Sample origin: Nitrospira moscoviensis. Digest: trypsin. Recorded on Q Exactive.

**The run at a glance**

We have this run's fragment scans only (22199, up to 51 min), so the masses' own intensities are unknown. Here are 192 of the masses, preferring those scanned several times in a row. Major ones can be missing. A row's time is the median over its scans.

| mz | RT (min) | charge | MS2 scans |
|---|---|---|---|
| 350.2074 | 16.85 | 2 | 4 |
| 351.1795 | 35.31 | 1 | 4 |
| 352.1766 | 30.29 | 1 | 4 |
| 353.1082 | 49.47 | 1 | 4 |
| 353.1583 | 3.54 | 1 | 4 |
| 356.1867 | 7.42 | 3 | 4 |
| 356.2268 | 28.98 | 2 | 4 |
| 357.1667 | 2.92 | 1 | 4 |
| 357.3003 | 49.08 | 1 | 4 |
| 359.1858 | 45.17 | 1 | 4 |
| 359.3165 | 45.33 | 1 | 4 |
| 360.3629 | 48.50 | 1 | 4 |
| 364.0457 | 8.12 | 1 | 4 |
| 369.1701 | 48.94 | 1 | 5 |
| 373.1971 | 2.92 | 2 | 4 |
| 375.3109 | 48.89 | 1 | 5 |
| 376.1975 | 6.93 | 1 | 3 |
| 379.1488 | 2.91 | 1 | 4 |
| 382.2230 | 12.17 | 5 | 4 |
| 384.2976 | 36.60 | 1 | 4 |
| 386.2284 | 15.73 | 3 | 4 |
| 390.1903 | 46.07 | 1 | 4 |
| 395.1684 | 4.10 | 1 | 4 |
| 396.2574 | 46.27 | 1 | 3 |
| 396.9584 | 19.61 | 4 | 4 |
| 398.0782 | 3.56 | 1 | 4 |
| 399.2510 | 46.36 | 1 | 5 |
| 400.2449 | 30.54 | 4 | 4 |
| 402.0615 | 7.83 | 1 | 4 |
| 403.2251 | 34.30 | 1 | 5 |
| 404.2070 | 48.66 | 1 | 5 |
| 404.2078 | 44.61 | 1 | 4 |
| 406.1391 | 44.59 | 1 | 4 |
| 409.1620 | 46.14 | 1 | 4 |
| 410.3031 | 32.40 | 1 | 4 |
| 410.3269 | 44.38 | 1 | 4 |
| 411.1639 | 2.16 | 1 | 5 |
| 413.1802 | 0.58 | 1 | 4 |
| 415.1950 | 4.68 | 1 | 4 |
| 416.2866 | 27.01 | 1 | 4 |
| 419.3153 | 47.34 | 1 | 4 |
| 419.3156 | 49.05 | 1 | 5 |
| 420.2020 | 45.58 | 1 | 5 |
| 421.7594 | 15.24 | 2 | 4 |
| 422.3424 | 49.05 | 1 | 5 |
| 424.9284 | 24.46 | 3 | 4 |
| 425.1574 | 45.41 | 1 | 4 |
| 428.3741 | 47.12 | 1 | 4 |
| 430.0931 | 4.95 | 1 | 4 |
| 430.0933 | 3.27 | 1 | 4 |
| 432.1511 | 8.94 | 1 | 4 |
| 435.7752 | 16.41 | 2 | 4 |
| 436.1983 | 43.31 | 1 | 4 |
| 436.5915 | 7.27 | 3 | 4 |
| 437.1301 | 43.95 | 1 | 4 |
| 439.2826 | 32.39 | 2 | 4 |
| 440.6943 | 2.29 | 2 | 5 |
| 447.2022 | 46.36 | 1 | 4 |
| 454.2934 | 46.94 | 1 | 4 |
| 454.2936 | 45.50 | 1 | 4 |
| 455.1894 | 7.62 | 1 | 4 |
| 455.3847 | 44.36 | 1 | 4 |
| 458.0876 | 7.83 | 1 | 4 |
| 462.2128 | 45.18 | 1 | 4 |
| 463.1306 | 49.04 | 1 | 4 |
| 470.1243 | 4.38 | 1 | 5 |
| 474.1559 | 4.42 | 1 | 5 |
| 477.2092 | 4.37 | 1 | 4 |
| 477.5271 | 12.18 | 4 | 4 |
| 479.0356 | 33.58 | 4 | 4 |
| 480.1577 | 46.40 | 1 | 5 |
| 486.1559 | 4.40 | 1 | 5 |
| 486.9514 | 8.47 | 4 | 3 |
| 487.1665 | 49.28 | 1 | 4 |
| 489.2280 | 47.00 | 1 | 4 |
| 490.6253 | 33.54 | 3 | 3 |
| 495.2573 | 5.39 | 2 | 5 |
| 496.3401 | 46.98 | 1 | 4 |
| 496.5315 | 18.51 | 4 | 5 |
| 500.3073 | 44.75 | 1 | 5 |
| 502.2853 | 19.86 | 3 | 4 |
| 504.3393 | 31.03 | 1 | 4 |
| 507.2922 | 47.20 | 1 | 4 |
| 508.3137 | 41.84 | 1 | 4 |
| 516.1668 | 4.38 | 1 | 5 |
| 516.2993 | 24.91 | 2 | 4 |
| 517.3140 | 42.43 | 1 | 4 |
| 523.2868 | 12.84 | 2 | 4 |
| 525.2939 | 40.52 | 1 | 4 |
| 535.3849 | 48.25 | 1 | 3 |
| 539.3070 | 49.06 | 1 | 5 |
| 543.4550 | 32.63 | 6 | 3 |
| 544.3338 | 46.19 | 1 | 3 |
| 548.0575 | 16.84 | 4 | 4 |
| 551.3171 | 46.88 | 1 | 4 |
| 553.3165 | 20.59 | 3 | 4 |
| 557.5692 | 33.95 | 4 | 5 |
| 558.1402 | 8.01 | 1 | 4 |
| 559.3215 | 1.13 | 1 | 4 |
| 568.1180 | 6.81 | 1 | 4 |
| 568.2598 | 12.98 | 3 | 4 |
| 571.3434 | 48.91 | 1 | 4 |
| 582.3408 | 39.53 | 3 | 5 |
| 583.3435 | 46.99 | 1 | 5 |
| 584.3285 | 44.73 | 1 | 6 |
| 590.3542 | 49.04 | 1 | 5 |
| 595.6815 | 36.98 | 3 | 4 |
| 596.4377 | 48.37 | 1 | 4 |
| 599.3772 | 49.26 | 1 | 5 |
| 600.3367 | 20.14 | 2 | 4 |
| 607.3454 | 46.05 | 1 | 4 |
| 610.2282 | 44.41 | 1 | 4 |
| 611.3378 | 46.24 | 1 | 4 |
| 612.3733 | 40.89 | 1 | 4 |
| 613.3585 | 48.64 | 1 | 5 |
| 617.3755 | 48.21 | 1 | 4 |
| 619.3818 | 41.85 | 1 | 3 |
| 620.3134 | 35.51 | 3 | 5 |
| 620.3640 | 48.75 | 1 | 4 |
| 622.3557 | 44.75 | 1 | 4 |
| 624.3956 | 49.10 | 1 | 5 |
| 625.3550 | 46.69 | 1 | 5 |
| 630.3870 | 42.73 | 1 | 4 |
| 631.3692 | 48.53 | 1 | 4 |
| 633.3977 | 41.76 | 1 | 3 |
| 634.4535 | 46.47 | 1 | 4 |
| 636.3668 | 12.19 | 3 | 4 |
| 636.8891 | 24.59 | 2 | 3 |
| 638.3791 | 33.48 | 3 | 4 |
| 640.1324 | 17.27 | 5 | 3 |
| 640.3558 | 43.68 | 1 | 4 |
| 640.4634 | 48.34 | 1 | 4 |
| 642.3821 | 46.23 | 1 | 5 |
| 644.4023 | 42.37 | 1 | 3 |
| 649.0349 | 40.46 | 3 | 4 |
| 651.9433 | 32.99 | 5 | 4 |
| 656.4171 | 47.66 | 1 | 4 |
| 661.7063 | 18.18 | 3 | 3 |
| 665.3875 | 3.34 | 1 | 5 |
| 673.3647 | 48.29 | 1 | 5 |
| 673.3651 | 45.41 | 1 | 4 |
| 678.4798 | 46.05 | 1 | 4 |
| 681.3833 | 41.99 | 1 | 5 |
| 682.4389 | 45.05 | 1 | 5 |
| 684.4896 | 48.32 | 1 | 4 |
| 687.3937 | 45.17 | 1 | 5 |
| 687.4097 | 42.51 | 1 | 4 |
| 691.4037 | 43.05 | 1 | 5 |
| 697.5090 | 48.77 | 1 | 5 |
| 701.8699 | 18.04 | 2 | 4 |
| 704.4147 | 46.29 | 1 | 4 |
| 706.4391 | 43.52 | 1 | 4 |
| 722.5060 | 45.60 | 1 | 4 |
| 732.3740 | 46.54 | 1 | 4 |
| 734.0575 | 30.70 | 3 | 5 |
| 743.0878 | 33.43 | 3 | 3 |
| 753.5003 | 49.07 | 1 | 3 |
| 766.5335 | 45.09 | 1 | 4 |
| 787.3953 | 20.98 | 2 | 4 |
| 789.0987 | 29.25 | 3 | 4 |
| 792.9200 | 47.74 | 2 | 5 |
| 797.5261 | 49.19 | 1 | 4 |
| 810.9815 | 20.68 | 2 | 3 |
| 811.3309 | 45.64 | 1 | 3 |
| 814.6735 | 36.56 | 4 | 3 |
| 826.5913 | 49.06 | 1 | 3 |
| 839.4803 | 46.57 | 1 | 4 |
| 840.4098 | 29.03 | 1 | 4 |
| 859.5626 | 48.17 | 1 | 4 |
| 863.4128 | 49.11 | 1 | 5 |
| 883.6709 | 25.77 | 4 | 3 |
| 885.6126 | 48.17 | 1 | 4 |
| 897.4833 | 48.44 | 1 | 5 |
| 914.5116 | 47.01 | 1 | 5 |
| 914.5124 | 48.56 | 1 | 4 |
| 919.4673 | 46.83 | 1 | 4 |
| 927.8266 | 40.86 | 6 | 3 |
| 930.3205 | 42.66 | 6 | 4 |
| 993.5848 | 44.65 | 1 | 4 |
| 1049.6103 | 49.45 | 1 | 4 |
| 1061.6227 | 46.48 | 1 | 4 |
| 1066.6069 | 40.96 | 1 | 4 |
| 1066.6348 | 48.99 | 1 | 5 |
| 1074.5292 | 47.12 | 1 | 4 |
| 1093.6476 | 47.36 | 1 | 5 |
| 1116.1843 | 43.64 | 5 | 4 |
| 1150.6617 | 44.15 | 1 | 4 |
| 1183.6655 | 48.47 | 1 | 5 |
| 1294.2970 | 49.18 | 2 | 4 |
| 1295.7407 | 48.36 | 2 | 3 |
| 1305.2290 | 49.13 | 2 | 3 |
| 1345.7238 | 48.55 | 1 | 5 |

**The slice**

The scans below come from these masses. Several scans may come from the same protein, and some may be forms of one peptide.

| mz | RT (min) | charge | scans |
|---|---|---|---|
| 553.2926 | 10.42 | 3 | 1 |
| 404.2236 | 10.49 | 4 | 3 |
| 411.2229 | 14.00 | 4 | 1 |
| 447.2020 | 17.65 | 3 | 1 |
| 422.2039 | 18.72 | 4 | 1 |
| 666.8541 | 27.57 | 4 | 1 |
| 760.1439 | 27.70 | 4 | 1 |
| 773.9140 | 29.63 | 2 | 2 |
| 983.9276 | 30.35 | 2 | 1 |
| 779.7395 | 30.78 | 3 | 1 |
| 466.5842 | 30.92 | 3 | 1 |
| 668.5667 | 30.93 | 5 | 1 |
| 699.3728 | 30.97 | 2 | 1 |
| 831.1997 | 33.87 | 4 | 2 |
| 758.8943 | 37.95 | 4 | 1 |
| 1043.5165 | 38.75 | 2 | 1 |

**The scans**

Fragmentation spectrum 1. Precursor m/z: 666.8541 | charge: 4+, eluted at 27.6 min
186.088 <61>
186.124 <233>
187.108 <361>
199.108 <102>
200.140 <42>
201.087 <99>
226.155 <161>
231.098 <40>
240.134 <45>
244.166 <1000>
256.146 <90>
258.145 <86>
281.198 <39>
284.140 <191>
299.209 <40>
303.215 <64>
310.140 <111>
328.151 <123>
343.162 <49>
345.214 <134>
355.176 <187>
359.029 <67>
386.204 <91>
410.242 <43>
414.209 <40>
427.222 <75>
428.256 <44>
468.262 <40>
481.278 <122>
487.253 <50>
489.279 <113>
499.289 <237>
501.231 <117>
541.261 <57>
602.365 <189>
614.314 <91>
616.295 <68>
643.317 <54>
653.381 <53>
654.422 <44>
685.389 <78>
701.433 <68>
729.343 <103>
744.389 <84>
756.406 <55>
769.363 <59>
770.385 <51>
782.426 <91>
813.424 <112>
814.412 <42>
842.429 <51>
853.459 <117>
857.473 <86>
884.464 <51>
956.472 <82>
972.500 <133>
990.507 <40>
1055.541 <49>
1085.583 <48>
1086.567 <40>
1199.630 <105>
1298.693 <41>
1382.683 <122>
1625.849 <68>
What each peak is: y2 at 244.166, y4 at 487.253, y5 at 616.295, y6 at 744.389, y7 at 857.473, y8 at 972.500, y9 at 1085.583, y10 at 1199.630, y11 at 1298.693, y14 at 1625.849, y14^2+ at 813.424, y17^2+ at 990.507, b2 at 187.108, b3 at 258.145, b7 at 685.389, y2-H2O at 226.155, b3-H2O at 240.134, GKL internal at 299.209, PTE-H2O internal at 310.140, PTE internal at 328.151, EVN internal at 343.162, PWA internal at 355.176, KEQ internal at 386.204, PTEV internal at 427.222, LPWA internal at 468.262, IKEQ internal at 499.289, KEQD internal at 501.231, PTEVN internal at 541.261
Peptide matches:
* SVAEGKLPWAPTEVNIDIKEQDPK, 99%
Source protein: Putative Nitrite oxidoreductase, cytochrome c containing membrane subunit (NITMOv2_3640, A0A0K2GHE3)

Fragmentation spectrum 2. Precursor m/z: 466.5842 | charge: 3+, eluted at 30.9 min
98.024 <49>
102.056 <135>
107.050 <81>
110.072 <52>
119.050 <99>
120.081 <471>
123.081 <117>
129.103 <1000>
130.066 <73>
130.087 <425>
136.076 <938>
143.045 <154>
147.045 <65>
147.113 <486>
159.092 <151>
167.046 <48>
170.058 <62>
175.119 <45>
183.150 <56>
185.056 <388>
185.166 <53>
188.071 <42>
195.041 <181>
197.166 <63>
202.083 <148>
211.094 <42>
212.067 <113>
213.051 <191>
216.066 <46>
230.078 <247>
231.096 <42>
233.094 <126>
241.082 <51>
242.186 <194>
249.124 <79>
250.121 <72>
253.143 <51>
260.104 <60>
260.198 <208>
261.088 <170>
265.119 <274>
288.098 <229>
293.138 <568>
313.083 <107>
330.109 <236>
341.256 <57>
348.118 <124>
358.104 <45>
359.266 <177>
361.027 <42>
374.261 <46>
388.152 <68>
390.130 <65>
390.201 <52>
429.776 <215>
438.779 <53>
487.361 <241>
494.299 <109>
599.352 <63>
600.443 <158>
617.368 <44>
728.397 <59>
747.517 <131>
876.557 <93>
What each peak is: y1 at 147.113, y2 at 260.198, y3 at 359.266, y4 at 487.361, y5 at 600.443, y6 at 747.517, y6^2+ at 374.261, y7 at 876.557, y7^2+ at 438.779, b2 at 230.078, y1-H2O at 129.103, y1-NH3 at 130.087, y2-H2O at 242.186, y3-H2O at 341.256, y7-H2O^2+ at 429.776, y8-H2O^2+ at 494.299, b2-H2O at 212.067, b2-NH3 at 213.051, a2 at 202.083, EFL internal at 390.201, imm E at 102.056, imm F at 120.081, imm Y at 136.076
Peptide matches:
* DNYEEFLKVLK, 99%
Source protein: Putative Nitrite oxidoreductase, cytochrome c containing membrane subunit (NITMOv2_3640, A0A0K2GHE3)

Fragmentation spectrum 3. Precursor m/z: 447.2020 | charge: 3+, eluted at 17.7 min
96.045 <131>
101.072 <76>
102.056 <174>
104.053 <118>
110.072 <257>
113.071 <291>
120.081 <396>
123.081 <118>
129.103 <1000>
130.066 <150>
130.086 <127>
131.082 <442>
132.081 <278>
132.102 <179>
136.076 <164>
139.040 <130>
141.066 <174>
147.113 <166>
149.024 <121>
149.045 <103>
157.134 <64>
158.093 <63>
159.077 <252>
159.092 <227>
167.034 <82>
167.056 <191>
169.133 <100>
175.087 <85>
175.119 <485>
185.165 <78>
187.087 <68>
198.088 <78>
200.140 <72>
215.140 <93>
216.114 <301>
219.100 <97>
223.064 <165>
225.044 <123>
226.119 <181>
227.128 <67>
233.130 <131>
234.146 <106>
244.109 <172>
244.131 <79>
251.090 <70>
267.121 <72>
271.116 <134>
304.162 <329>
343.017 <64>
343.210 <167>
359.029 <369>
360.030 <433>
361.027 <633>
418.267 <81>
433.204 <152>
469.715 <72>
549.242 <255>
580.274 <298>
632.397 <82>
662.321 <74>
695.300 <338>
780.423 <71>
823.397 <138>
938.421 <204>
What each peak is: y1 at 175.119, y2 at 304.162, y3 at 433.204, y4 at 580.274, y5 at 695.300, y6 at 823.397, y7 at 938.421, y7^2+ at 469.715, b2 at 159.077, y1-NH3 at 158.093, b2-H2O at 141.066, b3-H2O at 198.088, a2 at 131.082, imm E at 102.056, imm F at 120.081, imm W at 159.092
Peptide matches:
* GTGWDKDFEER, 99%
Source protein: Putative Nitrite oxidoreductase, cytochrome c containing membrane subunit (NITMOv2_3640, A0A0K2GHE3)

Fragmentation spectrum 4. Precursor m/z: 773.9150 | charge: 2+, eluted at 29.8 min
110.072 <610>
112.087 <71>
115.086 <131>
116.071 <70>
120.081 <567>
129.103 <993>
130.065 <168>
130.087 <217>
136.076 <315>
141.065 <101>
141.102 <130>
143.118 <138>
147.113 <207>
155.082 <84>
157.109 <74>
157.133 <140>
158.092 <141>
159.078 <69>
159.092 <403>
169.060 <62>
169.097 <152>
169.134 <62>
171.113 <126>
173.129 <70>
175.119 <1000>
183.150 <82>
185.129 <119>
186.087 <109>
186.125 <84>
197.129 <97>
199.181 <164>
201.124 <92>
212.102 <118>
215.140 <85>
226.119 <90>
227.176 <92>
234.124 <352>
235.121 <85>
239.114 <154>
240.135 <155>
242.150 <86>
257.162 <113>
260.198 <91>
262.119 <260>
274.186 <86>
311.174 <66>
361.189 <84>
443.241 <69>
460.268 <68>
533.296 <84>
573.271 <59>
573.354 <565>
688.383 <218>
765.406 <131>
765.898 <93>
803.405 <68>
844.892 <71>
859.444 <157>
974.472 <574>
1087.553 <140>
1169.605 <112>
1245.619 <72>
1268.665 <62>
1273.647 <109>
What each peak is: y1 at 175.119, y2 at 274.186, y3 at 460.268, y4 at 573.354, y5 at 688.383, y6 at 803.405, b2 at 262.119, b3 at 361.189, b7 at 859.444, b8 at 974.472, b9 at 1087.553, b10 at 1273.647, y1-H2O at 157.109, y1-NH3 at 158.092, y2-NH3 at 257.162, y3-NH3 at 443.241, y9-NH3 at 1169.605, y10-NH3 at 1268.665, a2 at 234.124, precursor-NH3^2+ at 765.406, imm R-NH3 at 112.087, imm F at 120.081, imm W at 159.092
Peptide matches:
* NFVNRIDDIWVR, 99%
Source protein: Putative Nitrite oxidoreductase, cytochrome c containing membrane subunit (NITMOv2_3640, A0A0K2GHE3)

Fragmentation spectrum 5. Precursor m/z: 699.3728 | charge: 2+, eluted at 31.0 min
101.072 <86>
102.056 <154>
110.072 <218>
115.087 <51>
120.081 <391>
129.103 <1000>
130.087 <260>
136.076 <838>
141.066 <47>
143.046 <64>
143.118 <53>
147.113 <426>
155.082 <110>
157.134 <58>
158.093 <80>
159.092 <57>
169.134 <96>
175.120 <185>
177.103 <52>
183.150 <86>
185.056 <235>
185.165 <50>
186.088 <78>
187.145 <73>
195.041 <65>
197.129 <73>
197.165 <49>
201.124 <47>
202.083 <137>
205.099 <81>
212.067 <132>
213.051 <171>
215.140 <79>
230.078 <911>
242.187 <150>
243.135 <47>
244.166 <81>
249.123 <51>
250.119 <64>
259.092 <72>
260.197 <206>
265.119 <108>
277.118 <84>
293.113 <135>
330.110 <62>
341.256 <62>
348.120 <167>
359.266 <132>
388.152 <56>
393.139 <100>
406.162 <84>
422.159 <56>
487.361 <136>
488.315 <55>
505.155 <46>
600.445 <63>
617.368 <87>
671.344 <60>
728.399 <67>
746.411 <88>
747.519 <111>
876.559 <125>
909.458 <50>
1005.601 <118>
Same neutral mass as scan 2, in a different charge state and at about the same time. Recurring here: that scan's b2, y1, y2, y3, y4, y5, y6 and y7.
What each peak is: y1 at 147.113, y2 at 260.197, y3 at 359.266, y4 at 487.361, y5 at 600.445, y6 at 747.519, y7 at 876.559, y8 at 1005.601, b2 at 230.078, b3 at 393.139, y1-H2O at 129.103, y1-NH3 at 130.087, y2-H2O at 242.187, y3-H2O at 341.256, b2-H2O at 212.067, b2-NH3 at 213.051, b4-NH3 at 505.155, a2 at 202.083, EF-CO internal at 249.123, EE internal at 259.092, YE-CO internal at 265.119, EF internal at 277.118, YE internal at 293.113, EEF-H2O internal at 388.152, EEF internal at 406.162, YEE internal at 422.159, imm E at 102.056, imm F at 120.081, imm Y at 136.076
Peptide matches:
* DNYEEFLKVLK, 99%
Source protein: Putative Nitrite oxidoreductase, cytochrome c containing membrane subunit (NITMOv2_3640, A0A0K2GHE3)

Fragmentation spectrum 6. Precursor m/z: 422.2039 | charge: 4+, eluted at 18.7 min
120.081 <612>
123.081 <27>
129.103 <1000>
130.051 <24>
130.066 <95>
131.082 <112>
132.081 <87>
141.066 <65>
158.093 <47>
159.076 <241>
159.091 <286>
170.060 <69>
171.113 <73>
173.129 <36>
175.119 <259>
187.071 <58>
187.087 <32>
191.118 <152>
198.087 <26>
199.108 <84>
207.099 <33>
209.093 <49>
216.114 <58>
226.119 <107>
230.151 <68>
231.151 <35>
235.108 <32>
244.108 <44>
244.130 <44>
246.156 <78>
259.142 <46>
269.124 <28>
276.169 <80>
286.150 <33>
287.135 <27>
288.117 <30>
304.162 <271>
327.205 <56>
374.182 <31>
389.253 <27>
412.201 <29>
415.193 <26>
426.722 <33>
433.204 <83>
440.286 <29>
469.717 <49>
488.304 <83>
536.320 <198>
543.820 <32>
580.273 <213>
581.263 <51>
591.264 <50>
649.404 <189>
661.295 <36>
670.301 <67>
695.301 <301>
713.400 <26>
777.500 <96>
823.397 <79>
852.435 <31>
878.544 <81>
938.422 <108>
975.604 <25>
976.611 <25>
Relative to scan 3, this peptide measures about 346.20 Da heavier. The peaks in common include that scan's y1, y2, y3, y4, y5, y6, y7 and y7^2+.
What each peak is: y1 at 175.119, y2 at 304.162, y3 at 433.204, y4 at 580.273, y5 at 695.301, y6 at 823.397, y6^2+ at 412.201, y7 at 938.422, y7^2+ at 469.717, y9^2+ at 591.264, y11^2+ at 670.301, y1-NH3 at 158.093, y2-H2O at 286.150, y2-NH3 at 287.135, y3-H2O at 415.193, y11-H2O^2+ at 661.295, a2 at 191.118, GW-CO internal at 216.114, GW internal at 244.108, DK internal at 244.130, imm F at 120.081, imm W at 159.091
Peptide matches:
* AFKGTGWDKDFEER, 99%
Source protein: Putative Nitrite oxidoreductase, cytochrome c containing membrane subunit (NITMOv2_3640, A0A0K2GHE3)
Likely also present: TGEPTKLLFTR/3 at m/z 421.58, with b2 at 159.076, y2 at 276.169, b3 at 288.117, y4 at 536.320, y5 at 649.404, y6 at 777.500, y7 at 878.544, y8 at 975.604

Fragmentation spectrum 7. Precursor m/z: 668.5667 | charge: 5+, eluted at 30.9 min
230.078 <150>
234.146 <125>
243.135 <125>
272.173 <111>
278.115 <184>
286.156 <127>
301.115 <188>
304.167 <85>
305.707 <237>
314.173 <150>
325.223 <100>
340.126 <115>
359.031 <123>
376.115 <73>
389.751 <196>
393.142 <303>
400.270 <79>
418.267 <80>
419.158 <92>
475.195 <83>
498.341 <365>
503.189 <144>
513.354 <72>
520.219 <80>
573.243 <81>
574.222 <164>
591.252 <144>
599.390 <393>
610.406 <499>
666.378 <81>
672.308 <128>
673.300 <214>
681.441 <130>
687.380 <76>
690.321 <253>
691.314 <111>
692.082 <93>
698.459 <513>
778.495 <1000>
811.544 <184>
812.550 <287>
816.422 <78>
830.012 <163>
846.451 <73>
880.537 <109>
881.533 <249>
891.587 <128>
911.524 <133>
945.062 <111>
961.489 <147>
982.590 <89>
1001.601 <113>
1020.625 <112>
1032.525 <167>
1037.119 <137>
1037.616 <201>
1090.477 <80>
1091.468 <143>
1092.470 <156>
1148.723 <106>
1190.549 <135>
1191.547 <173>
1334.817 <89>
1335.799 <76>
What each peak is: y2 at 272.173, y3 at 400.270, y4 at 513.354, y5 at 610.406, y5^2+ at 305.707, y6 at 681.441, y7 at 778.495, y7^2+ at 389.751, y8 at 891.587, y9 at 1020.625, y10 at 1148.723, y11 at 1334.817, y14^2+ at 830.012, y15^2+ at 880.537, y16^2+ at 945.062, y17^2+ at 1001.601, y18^2+ at 1037.119, b4 at 520.219, b5 at 591.252, b6 at 690.321, b3-NH3 at 340.126, b4-NH3 at 503.189, b5-H2O at 573.243, b5-NH3 at 574.222, b6-H2O at 672.308, b6-NH3 at 673.300, ND internal at 230.078, IE internal at 243.135, NY internal at 278.115, NDA internal at 301.115, AIE internal at 314.173, PVK internal at 325.223, YND internal at 393.142, y18^2+ M+1 at 1037.616
Peptide matches:
* QNNYAVYNDAIAIETPVKWKELPAPIKPR, 99%
Source protein: Putative Nitrite oxidoreductase, cytochrome c containing membrane subunit (NITMOv2_3640, A0A0K2GHE3)
Likely also present: SVEEAMKADEVIVTPLIR/3 at m/z 667.37, with y4 at 498.341, y5 at 599.390, y6 at 698.459, y7 at 811.544, b10 at 1090.477

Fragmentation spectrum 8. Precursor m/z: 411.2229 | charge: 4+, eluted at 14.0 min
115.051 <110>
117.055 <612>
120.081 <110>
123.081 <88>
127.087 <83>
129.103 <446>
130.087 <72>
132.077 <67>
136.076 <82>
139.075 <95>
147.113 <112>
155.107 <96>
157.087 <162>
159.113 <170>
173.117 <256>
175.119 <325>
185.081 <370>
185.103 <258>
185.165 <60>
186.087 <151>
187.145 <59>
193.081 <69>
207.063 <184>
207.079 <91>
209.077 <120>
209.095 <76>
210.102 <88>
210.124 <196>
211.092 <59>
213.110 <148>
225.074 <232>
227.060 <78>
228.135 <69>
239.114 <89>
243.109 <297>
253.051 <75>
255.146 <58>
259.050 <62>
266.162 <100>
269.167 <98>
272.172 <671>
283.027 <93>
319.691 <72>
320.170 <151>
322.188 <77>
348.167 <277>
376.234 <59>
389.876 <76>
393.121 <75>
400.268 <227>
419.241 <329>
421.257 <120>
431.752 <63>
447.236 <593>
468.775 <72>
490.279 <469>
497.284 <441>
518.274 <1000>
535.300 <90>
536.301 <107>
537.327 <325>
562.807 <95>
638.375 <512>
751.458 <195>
What each peak is: y1 at 175.119, y2 at 272.172, y3 at 400.268, y4 at 537.327, y4^2+ at 269.167, y5 at 638.375, y5^2+ at 319.691, y6 at 751.458, y6^2+ at 376.234, y8^2+ at 468.775, y9^2+ at 497.284, y10^2+ at 562.807, b1 at 185.103, b2 at 348.167, b3 at 447.236, b4 at 518.274, y2-NH3 at 255.146, y7-NH3^2+ at 431.752, a2 at 320.170, a3 at 419.241, a4 at 490.279, GG internal at 115.051, GQ internal at 186.087, TH internal at 239.114, GGQ internal at 243.109, HK internal at 266.162, imm Y at 136.076
Peptide matches:
* [+27.9949]-RYVAMGGQITHKPR, 85%
Source protein: Putative Nitrite oxidoreductase, cytochrome c containing membrane subunit (NITMOv2_3640, A0A0K2GHE3)

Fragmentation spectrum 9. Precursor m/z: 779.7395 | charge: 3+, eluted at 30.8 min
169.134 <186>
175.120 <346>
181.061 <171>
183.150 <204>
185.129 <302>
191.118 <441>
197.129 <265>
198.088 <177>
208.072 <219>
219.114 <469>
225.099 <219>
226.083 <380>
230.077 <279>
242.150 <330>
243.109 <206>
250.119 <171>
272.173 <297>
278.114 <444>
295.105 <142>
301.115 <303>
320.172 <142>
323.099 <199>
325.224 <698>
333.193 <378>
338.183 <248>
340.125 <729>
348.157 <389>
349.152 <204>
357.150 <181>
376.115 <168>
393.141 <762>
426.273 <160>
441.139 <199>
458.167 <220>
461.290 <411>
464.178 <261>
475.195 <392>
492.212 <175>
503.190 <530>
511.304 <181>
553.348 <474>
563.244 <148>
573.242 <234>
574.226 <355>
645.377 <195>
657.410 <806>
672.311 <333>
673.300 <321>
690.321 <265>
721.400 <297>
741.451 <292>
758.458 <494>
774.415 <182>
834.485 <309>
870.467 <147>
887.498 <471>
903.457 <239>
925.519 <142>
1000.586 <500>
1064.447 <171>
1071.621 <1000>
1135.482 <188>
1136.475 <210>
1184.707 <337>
What each peak is: y2 at 333.193, y3 at 461.290, y5 at 657.410, y6 at 758.458, y7 at 887.498, y8 at 1000.586, y9 at 1071.621, y10 at 1184.707, b2 at 243.109, b3 at 357.150, b6 at 690.321, y7-NH3 at 870.467, b2-H2O at 225.099, b2-NH3 at 226.083, b3-NH3 at 340.125, b4-NH3 at 503.190, b5-H2O at 573.242, b5-NH3 at 574.226, b6-H2O at 672.311, b6-NH3 at 673.300, b9-H2O at 1064.447, b10-H2O at 1135.482, b10-NH3 at 1136.475, PV-CO internal at 169.134, AI internal at 185.129, PV internal at 197.129, ND internal at 230.077, NY-CO internal at 250.119, NY internal at 278.114, NDA internal at 301.115, PVK internal at 325.224, NYA internal at 349.152, YND internal at 393.141, TPVK internal at 426.273, YNDA internal at 464.178, VYND internal at 492.212, PVKW internal at 511.304
Peptide matches:
* QNNYAVYNDAIAIETPVKWK, 99%
Source protein: Putative Nitrite oxidoreductase, cytochrome c containing membrane subunit (NITMOv2_3640, A0A0K2GHE3)

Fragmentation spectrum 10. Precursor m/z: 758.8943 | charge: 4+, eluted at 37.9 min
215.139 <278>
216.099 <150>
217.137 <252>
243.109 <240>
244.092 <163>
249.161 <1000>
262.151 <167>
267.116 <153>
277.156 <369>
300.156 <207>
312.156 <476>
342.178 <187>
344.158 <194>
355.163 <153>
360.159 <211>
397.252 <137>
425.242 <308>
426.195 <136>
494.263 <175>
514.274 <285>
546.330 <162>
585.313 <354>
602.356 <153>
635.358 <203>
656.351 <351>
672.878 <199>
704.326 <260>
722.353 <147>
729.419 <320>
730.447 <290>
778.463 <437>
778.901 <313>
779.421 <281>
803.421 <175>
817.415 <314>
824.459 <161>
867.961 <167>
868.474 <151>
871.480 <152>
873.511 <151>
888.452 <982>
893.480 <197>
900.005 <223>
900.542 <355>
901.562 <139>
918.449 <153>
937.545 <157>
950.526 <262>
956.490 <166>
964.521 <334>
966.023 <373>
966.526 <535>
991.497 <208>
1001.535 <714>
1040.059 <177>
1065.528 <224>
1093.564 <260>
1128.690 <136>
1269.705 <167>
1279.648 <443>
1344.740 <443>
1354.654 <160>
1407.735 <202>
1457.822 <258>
What each peak is: y7 at 778.463, y8 at 893.480, y9 at 964.521, y10 at 1093.564, y11 at 1279.648, y12 at 1407.735, y15^2+ at 867.961, y17^2+ at 966.023, y25^3+ at 956.490, b2 at 277.156, a2 at 249.161, ADG internal at 244.092, PVD internal at 312.156, PVDI internal at 425.242, y17^2+ M+1 at 966.526
Peptide matches:
* YLFGTNEQFPVDIVKWEADGSIRAFK at M+2, 85%
Source protein: Putative Nitrite oxidoreductase, cytochrome c containing membrane subunit (NITMOv2_3640, A0A0K2GHE3)

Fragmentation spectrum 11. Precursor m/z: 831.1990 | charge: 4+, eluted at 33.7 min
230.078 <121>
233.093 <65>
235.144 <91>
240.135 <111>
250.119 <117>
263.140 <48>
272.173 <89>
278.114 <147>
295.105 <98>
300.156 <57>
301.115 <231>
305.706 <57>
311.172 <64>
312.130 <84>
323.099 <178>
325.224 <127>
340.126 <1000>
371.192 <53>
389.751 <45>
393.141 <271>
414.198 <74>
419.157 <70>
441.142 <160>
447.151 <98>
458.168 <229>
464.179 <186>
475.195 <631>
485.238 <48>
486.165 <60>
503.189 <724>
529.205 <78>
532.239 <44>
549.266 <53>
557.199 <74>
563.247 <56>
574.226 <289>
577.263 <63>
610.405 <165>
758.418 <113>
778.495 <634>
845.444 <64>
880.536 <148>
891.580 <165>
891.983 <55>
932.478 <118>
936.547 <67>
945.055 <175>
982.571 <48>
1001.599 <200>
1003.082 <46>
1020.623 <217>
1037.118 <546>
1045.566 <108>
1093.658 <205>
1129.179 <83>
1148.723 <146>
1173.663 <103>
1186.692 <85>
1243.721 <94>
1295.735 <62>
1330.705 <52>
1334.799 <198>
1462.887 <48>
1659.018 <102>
Compared with scan 7, the neutral mass is about 17.03 Da lighter. Shared peaks include that scan's y8, y9, y10, y11, y15^2+, y16^2+, y17^2+ and y18^2+. Shifted by that mass: scan 7's b4 to 503.189, b5 to 574.226.
What each peak is: y2 at 272.173, y5 at 610.405, y5^2+ at 305.706, y7 at 778.495, y7^2+ at 389.751, y8 at 891.580, y9 at 1020.623, y10 at 1148.723, y11 at 1334.799, y12 at 1462.887, y14 at 1659.018, y15^2+ at 880.536, y16^2+ at 945.055, y17^2+ at 1001.599, y18^2+ at 1037.118, y19^2+ at 1093.658, y20^2+ at 1129.179, y21^2+ at 1186.692, y22^2+ at 1243.721, b3 at 340.126, b4 at 503.189, b5 at 574.226, y16-NH3^2+ at 936.547, b3-NH3 at 323.099, b4-NH3 at 486.165, b5-NH3 at 557.199, a3 at 312.130, a4 at 475.195, ND internal at 230.078, VY-CO internal at 235.144, NY-CO internal at 250.119, VY internal at 263.140, NY internal at 278.114, DAI internal at 300.156, NDA internal at 301.115, PVK internal at 325.224, DAIA internal at 371.192, YND internal at 393.141, NDAI internal at 414.198, YNDA internal at 464.179
Peptide matches:
* [-17.0265]-QNNYAVYNDAIAIETPVKWKELPAPIKPR, 99%
Source protein: Putative Nitrite oxidoreductase, cytochrome c containing membrane subunit (NITMOv2_3640, A0A0K2GHE3)

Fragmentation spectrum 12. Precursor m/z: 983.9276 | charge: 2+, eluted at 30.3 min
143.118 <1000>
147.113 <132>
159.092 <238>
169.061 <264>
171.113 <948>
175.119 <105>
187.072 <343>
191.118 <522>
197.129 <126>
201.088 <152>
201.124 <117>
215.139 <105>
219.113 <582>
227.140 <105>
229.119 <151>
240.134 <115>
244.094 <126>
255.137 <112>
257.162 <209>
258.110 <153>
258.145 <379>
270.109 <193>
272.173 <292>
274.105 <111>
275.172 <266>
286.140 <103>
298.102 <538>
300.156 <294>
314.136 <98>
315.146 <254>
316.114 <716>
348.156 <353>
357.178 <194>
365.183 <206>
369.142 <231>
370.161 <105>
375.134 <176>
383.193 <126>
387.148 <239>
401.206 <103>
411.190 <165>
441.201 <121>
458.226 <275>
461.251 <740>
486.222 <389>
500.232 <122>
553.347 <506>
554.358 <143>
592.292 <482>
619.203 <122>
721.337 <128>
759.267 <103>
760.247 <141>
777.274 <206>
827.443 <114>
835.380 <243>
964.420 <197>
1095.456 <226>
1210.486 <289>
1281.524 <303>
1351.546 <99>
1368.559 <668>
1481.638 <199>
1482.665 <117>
What each peak is: y1 at 147.113, y2 at 275.172, y3 at 461.251, y4 at 592.292, y5 at 721.337, y6 at 835.380, y7 at 964.420, y8 at 1095.456, y9 at 1210.486, y10 at 1281.524, y11 at 1368.559, y12 at 1481.638, b2 at 171.113, b3 at 300.156, b4 at 357.178, b5 at 486.222, y2-H2O at 257.162, y2-NH3 at 258.145, a2 at 143.118, a5 at 458.226, EG-H2O internal at 169.061, EG internal at 187.072, IS internal at 201.124, VE internal at 229.119, EN internal at 244.094, SAD internal at 274.105, VEG internal at 286.140, EGE-H2O internal at 298.102, WQ internal at 315.146, EGE internal at 316.114, MEN internal at 375.134, EISA internal at 401.206, imm W at 159.092
Peptide matches:
* AVEGEISADMENEMWQK, 90%
Source protein: Putative Nitrite oxidoreductase, cytochrome c containing membrane subunit (NITMOv2_3640, A0A0K2GHE3)

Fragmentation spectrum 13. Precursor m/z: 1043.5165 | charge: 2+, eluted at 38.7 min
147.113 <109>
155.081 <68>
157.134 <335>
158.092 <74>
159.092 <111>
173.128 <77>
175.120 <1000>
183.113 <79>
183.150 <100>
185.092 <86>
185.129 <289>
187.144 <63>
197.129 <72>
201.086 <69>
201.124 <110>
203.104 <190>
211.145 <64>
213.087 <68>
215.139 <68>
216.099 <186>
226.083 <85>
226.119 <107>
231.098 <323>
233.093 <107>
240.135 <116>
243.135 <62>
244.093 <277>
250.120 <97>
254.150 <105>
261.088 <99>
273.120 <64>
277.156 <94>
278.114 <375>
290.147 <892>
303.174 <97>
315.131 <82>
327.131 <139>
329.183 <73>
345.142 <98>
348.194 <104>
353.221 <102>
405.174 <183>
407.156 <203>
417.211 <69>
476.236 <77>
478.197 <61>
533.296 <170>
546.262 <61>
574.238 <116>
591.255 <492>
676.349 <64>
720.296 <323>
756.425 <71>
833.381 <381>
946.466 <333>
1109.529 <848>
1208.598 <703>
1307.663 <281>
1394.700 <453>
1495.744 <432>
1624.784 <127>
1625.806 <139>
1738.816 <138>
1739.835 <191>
What each peak is: y1 at 175.120, y2 at 290.147, y3 at 405.174, y4 at 591.255, y5 at 720.296, y6 at 833.381, y7 at 946.466, y8 at 1109.529, y9 at 1208.598, y10 at 1307.663, y11 at 1394.700, y13 at 1624.784, b2 at 185.129, b3 at 348.194, y1-NH3 at 158.092, y2-NH3 at 273.120, y8-H2O^2+ at 546.262, a2 at 157.134, ET-CO internal at 203.104, ET-H2O internal at 213.087, LE-CO internal at 215.139, NE-CO internal at 216.099, NE-H2O internal at 226.083, ET internal at 231.098, LE internal at 243.135, NE internal at 244.093, YN-CO internal at 250.120, LY internal at 277.156, YN internal at 278.114, NET-H2O internal at 327.131, NET internal at 345.142, YNE internal at 407.156, imm W at 159.092
Peptide matches:
* ALYNETSVVYLLEWDDR, 99%
Source protein: Putative Nitrite oxidoreductase, cytochrome c containing membrane subunit (NITMOv2_3640, A0A0K2GHE3)

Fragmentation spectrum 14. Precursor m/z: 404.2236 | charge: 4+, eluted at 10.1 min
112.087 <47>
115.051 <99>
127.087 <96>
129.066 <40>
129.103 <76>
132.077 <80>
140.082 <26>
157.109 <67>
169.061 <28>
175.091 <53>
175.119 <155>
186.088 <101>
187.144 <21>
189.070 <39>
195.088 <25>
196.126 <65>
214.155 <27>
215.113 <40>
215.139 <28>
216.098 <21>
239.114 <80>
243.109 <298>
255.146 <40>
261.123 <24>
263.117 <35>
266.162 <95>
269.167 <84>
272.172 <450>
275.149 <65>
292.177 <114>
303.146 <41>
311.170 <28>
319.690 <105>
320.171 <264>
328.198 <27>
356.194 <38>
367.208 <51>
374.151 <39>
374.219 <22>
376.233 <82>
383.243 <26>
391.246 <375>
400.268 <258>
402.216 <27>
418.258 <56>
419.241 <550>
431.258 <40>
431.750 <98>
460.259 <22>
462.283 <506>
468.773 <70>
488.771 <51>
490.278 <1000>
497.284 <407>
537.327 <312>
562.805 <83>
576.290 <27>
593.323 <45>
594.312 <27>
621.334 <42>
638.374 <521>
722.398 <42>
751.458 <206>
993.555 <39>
Relative to scan 8, the neutral mass is about 28.00 Da lighter. Shared peaks include scan 8's y4^2+, y5, y5^2+, y6, y6^2+, y8^2+, y9^2+ and y10^2+. Moved by the same mass: that scan's b2 to 320.171, b3 to 419.241, b4 to 490.278.
What each peak is: y1 at 175.119, y2 at 272.172, y3 at 400.268, y4 at 537.327, y4^2+ at 269.167, y5 at 638.374, y5^2+ at 319.690, y6 at 751.458, y6^2+ at 376.233, y8^2+ at 468.773, y9 at 993.555, y9^2+ at 497.284, y10^2+ at 562.805, b2 at 320.171, b3 at 419.241, b4 at 490.278, y1-H2O at 157.109, y2-NH3 at 255.146, y3-NH3 at 383.243, y7-H2O^2+ at 431.258, y7-NH3^2+ at 431.750, y8-NH3^2+ at 460.259, y9-NH3^2+ at 488.771, b2-NH3 at 303.146, b3-NH3 at 402.216, a2 at 292.177, a3 at 391.246, a4 at 462.283, GG internal at 115.051, GQ internal at 186.088, IT-CO internal at 187.144, MG internal at 189.070, IT internal at 215.139, TH internal at 239.114, GGQ internal at 243.109, HK internal at 266.162, GGQI internal at 356.194, THK internal at 367.208, MGGQ internal at 374.151, imm R-NH3 at 112.087
Peptide matches:
* RYVAMGGQITHKPR, 99%
Source protein: Putative Nitrite oxidoreductase, cytochrome c containing membrane subunit (NITMOv2_3640, A0A0K2GHE3)

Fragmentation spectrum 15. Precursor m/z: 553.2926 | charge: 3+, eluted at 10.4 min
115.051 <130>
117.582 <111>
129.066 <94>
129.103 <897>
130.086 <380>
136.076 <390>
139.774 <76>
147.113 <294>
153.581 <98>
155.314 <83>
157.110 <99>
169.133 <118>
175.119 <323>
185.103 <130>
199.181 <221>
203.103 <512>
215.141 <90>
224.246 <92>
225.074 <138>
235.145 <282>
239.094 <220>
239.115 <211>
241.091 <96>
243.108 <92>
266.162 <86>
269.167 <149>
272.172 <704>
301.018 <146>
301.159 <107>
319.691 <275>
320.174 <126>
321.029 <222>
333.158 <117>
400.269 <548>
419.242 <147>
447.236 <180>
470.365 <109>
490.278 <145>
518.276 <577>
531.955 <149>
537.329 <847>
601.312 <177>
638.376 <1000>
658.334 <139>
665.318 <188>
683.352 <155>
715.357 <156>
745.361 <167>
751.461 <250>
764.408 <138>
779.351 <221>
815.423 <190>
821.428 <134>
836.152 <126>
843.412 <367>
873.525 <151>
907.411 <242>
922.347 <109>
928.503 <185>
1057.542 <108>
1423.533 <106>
What each peak is: y1 at 175.119, y2 at 272.172, y3 at 400.269, y4 at 537.329, y4^2+ at 269.167, y5 at 638.376, y5^2+ at 319.691, y6 at 751.461, b1 at 185.103, b3 at 447.236, b4 at 518.276, b5 at 665.318, b5^2+ at 333.158, b7 at 779.351, b8 at 907.411, b5-CH4SO at 601.312, b6-CH4SO at 658.334, b7-CH4SO at 715.357, b8-CH4SO at 843.412, b10-CH4SO at 1057.542, a1 at 157.110, a2 at 320.174, a3 at 419.242, a4 at 490.278, GG internal at 115.051, IT internal at 215.141, TH internal at 239.115, GGQ internal at 243.108, HK internal at 266.162, imm Y at 136.076
Peptide matches:
* [+27.9949]-RYVAM[+15.9949]GGQITHKPR, 40%
Source protein: Putative Nitrite oxidoreductase, cytochrome c containing membrane subunit (NITMOv2_3640, A0A0K2GHE3), if the peptide is right

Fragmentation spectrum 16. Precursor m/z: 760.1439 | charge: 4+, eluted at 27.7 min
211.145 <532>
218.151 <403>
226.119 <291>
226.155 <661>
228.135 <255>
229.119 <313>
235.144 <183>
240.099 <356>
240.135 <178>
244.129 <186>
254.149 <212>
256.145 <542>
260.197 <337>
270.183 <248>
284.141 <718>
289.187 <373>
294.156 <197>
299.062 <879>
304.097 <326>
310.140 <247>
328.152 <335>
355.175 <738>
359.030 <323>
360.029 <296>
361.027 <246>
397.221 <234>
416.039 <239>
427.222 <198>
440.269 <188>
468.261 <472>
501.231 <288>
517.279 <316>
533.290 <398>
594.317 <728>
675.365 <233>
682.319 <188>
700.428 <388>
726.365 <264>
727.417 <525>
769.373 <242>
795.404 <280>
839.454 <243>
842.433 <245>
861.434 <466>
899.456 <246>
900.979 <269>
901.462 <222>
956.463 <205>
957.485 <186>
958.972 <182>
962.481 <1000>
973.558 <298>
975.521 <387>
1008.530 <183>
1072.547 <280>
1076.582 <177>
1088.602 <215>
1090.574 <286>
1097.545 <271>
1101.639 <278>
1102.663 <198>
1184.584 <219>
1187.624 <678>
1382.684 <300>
What each peak is: y2 at 218.151, y3 at 289.187, y7 at 675.365, y9 at 861.434, y10 at 962.481, y11 at 1090.574, y12 at 1187.624, y12^2+ at 594.317, y17^2+ at 901.462, y18^2+ at 958.972, y20^2+ at 1072.547, b2 at 211.145, b3 at 397.221, b4 at 468.261, b7 at 795.404, b9 at 1008.530, b19^3+ at 726.365, a4 at 440.269, PTE-H2O internal at 310.140, PTE internal at 328.152, PWA internal at 355.175, PTEV internal at 427.222, PWAPTE internal at 682.319
Peptide matches:
* LPWAPTEVNIDIKEQ[+0.9840]DPKTGEEGSIAAK, 65%
* LPWAPTEVN[+0.9840]IDIKEQDPKTGEEGSIAAK, 15%
* LPWAPTEVNIDIKEQDPKTGEEGSIAAK at M+1, 5%
Source protein: Putative Nitrite oxidoreductase, cytochrome c containing membrane subunit (NITMOv2_3640, A0A0K2GHE3)

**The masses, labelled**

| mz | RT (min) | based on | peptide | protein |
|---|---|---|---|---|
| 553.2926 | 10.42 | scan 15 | [+27.9949]-RYVAM[+15.9949]GGQITHKPR (only a guess) | Putative Nitrite oxidoreductase, cytochrome c containing membrane subunit (A0A0K2GHE3), if the peptide is right |
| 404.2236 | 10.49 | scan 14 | RYVAMGGQITHKPR | Putative Nitrite oxidoreductase, cytochrome c containing membrane subunit (A0A0K2GHE3) |
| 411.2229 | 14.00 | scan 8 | [+27.9949]-RYVAMGGQITHKPR | Putative Nitrite oxidoreductase, cytochrome c containing membrane subunit (A0A0K2GHE3) |
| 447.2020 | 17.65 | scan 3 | GTGWDKDFEER | Putative Nitrite oxidoreductase, cytochrome c containing membrane subunit (A0A0K2GHE3) |
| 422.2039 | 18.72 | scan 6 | AFKGTGWDKDFEER | Putative Nitrite oxidoreductase, cytochrome c containing membrane subunit (A0A0K2GHE3) |
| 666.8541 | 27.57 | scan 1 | SVAEGKLPWAPTEVNIDIKEQDPK | Putative Nitrite oxidoreductase, cytochrome c containing membrane subunit (A0A0K2GHE3) |
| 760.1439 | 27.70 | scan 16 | LPWAPTEVNIDIKEQ[+0.9840]DPKTGEEGSIAAK (modification uncertain) | Putative Nitrite oxidoreductase, cytochrome c containing membrane subunit (A0A0K2GHE3) |
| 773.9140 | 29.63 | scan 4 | NFVNRIDDIWVR | Putative Nitrite oxidoreductase, cytochrome c containing membrane subunit (A0A0K2GHE3) |
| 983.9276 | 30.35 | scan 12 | AVEGEISADMENEMWQK | Putative Nitrite oxidoreductase, cytochrome c containing membrane subunit (A0A0K2GHE3) |
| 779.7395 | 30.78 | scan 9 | QNNYAVYNDAIAIETPVKWK | Putative Nitrite oxidoreductase, cytochrome c containing membrane subunit (A0A0K2GHE3) |
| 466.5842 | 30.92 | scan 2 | DNYEEFLKVLK | Putative Nitrite oxidoreductase, cytochrome c containing membrane subunit (A0A0K2GHE3) |
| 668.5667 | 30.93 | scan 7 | QNNYAVYNDAIAIETPVKWKELPAPIKPR | Putative Nitrite oxidoreductase, cytochrome c containing membrane subunit (A0A0K2GHE3) |
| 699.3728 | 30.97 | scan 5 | DNYEEFLKVLK | Putative Nitrite oxidoreductase, cytochrome c containing membrane subunit (A0A0K2GHE3) |
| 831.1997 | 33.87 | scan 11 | [-17.0265]-QNNYAVYNDAIAIETPVKWKELPAPIKPR | Putative Nitrite oxidoreductase, cytochrome c containing membrane subunit (A0A0K2GHE3) |
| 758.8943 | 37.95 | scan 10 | YLFGTNEQFPVDIVKWEADGSIRAFK at M+2 | Putative Nitrite oxidoreductase, cytochrome c containing membrane subunit (A0A0K2GHE3) |
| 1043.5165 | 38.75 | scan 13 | ALYNETSVVYLLEWDDR | Putative Nitrite oxidoreductase, cytochrome c containing membrane subunit (A0A0K2GHE3) |

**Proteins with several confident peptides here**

- Scans 1, 2, 3, 4, 5, 6, 7, 8, 9, 10, 11, 12, 13, 14 and 16: 12 peptides of Putative Nitrite oxidoreductase, cytochrome c containing membrane subunit (NITMOv2_3640, A0A0K2GHE3). These scans cover residues 313-329, 333-375 and 378-488 of its 591 residues. Scan 15 may belong here too.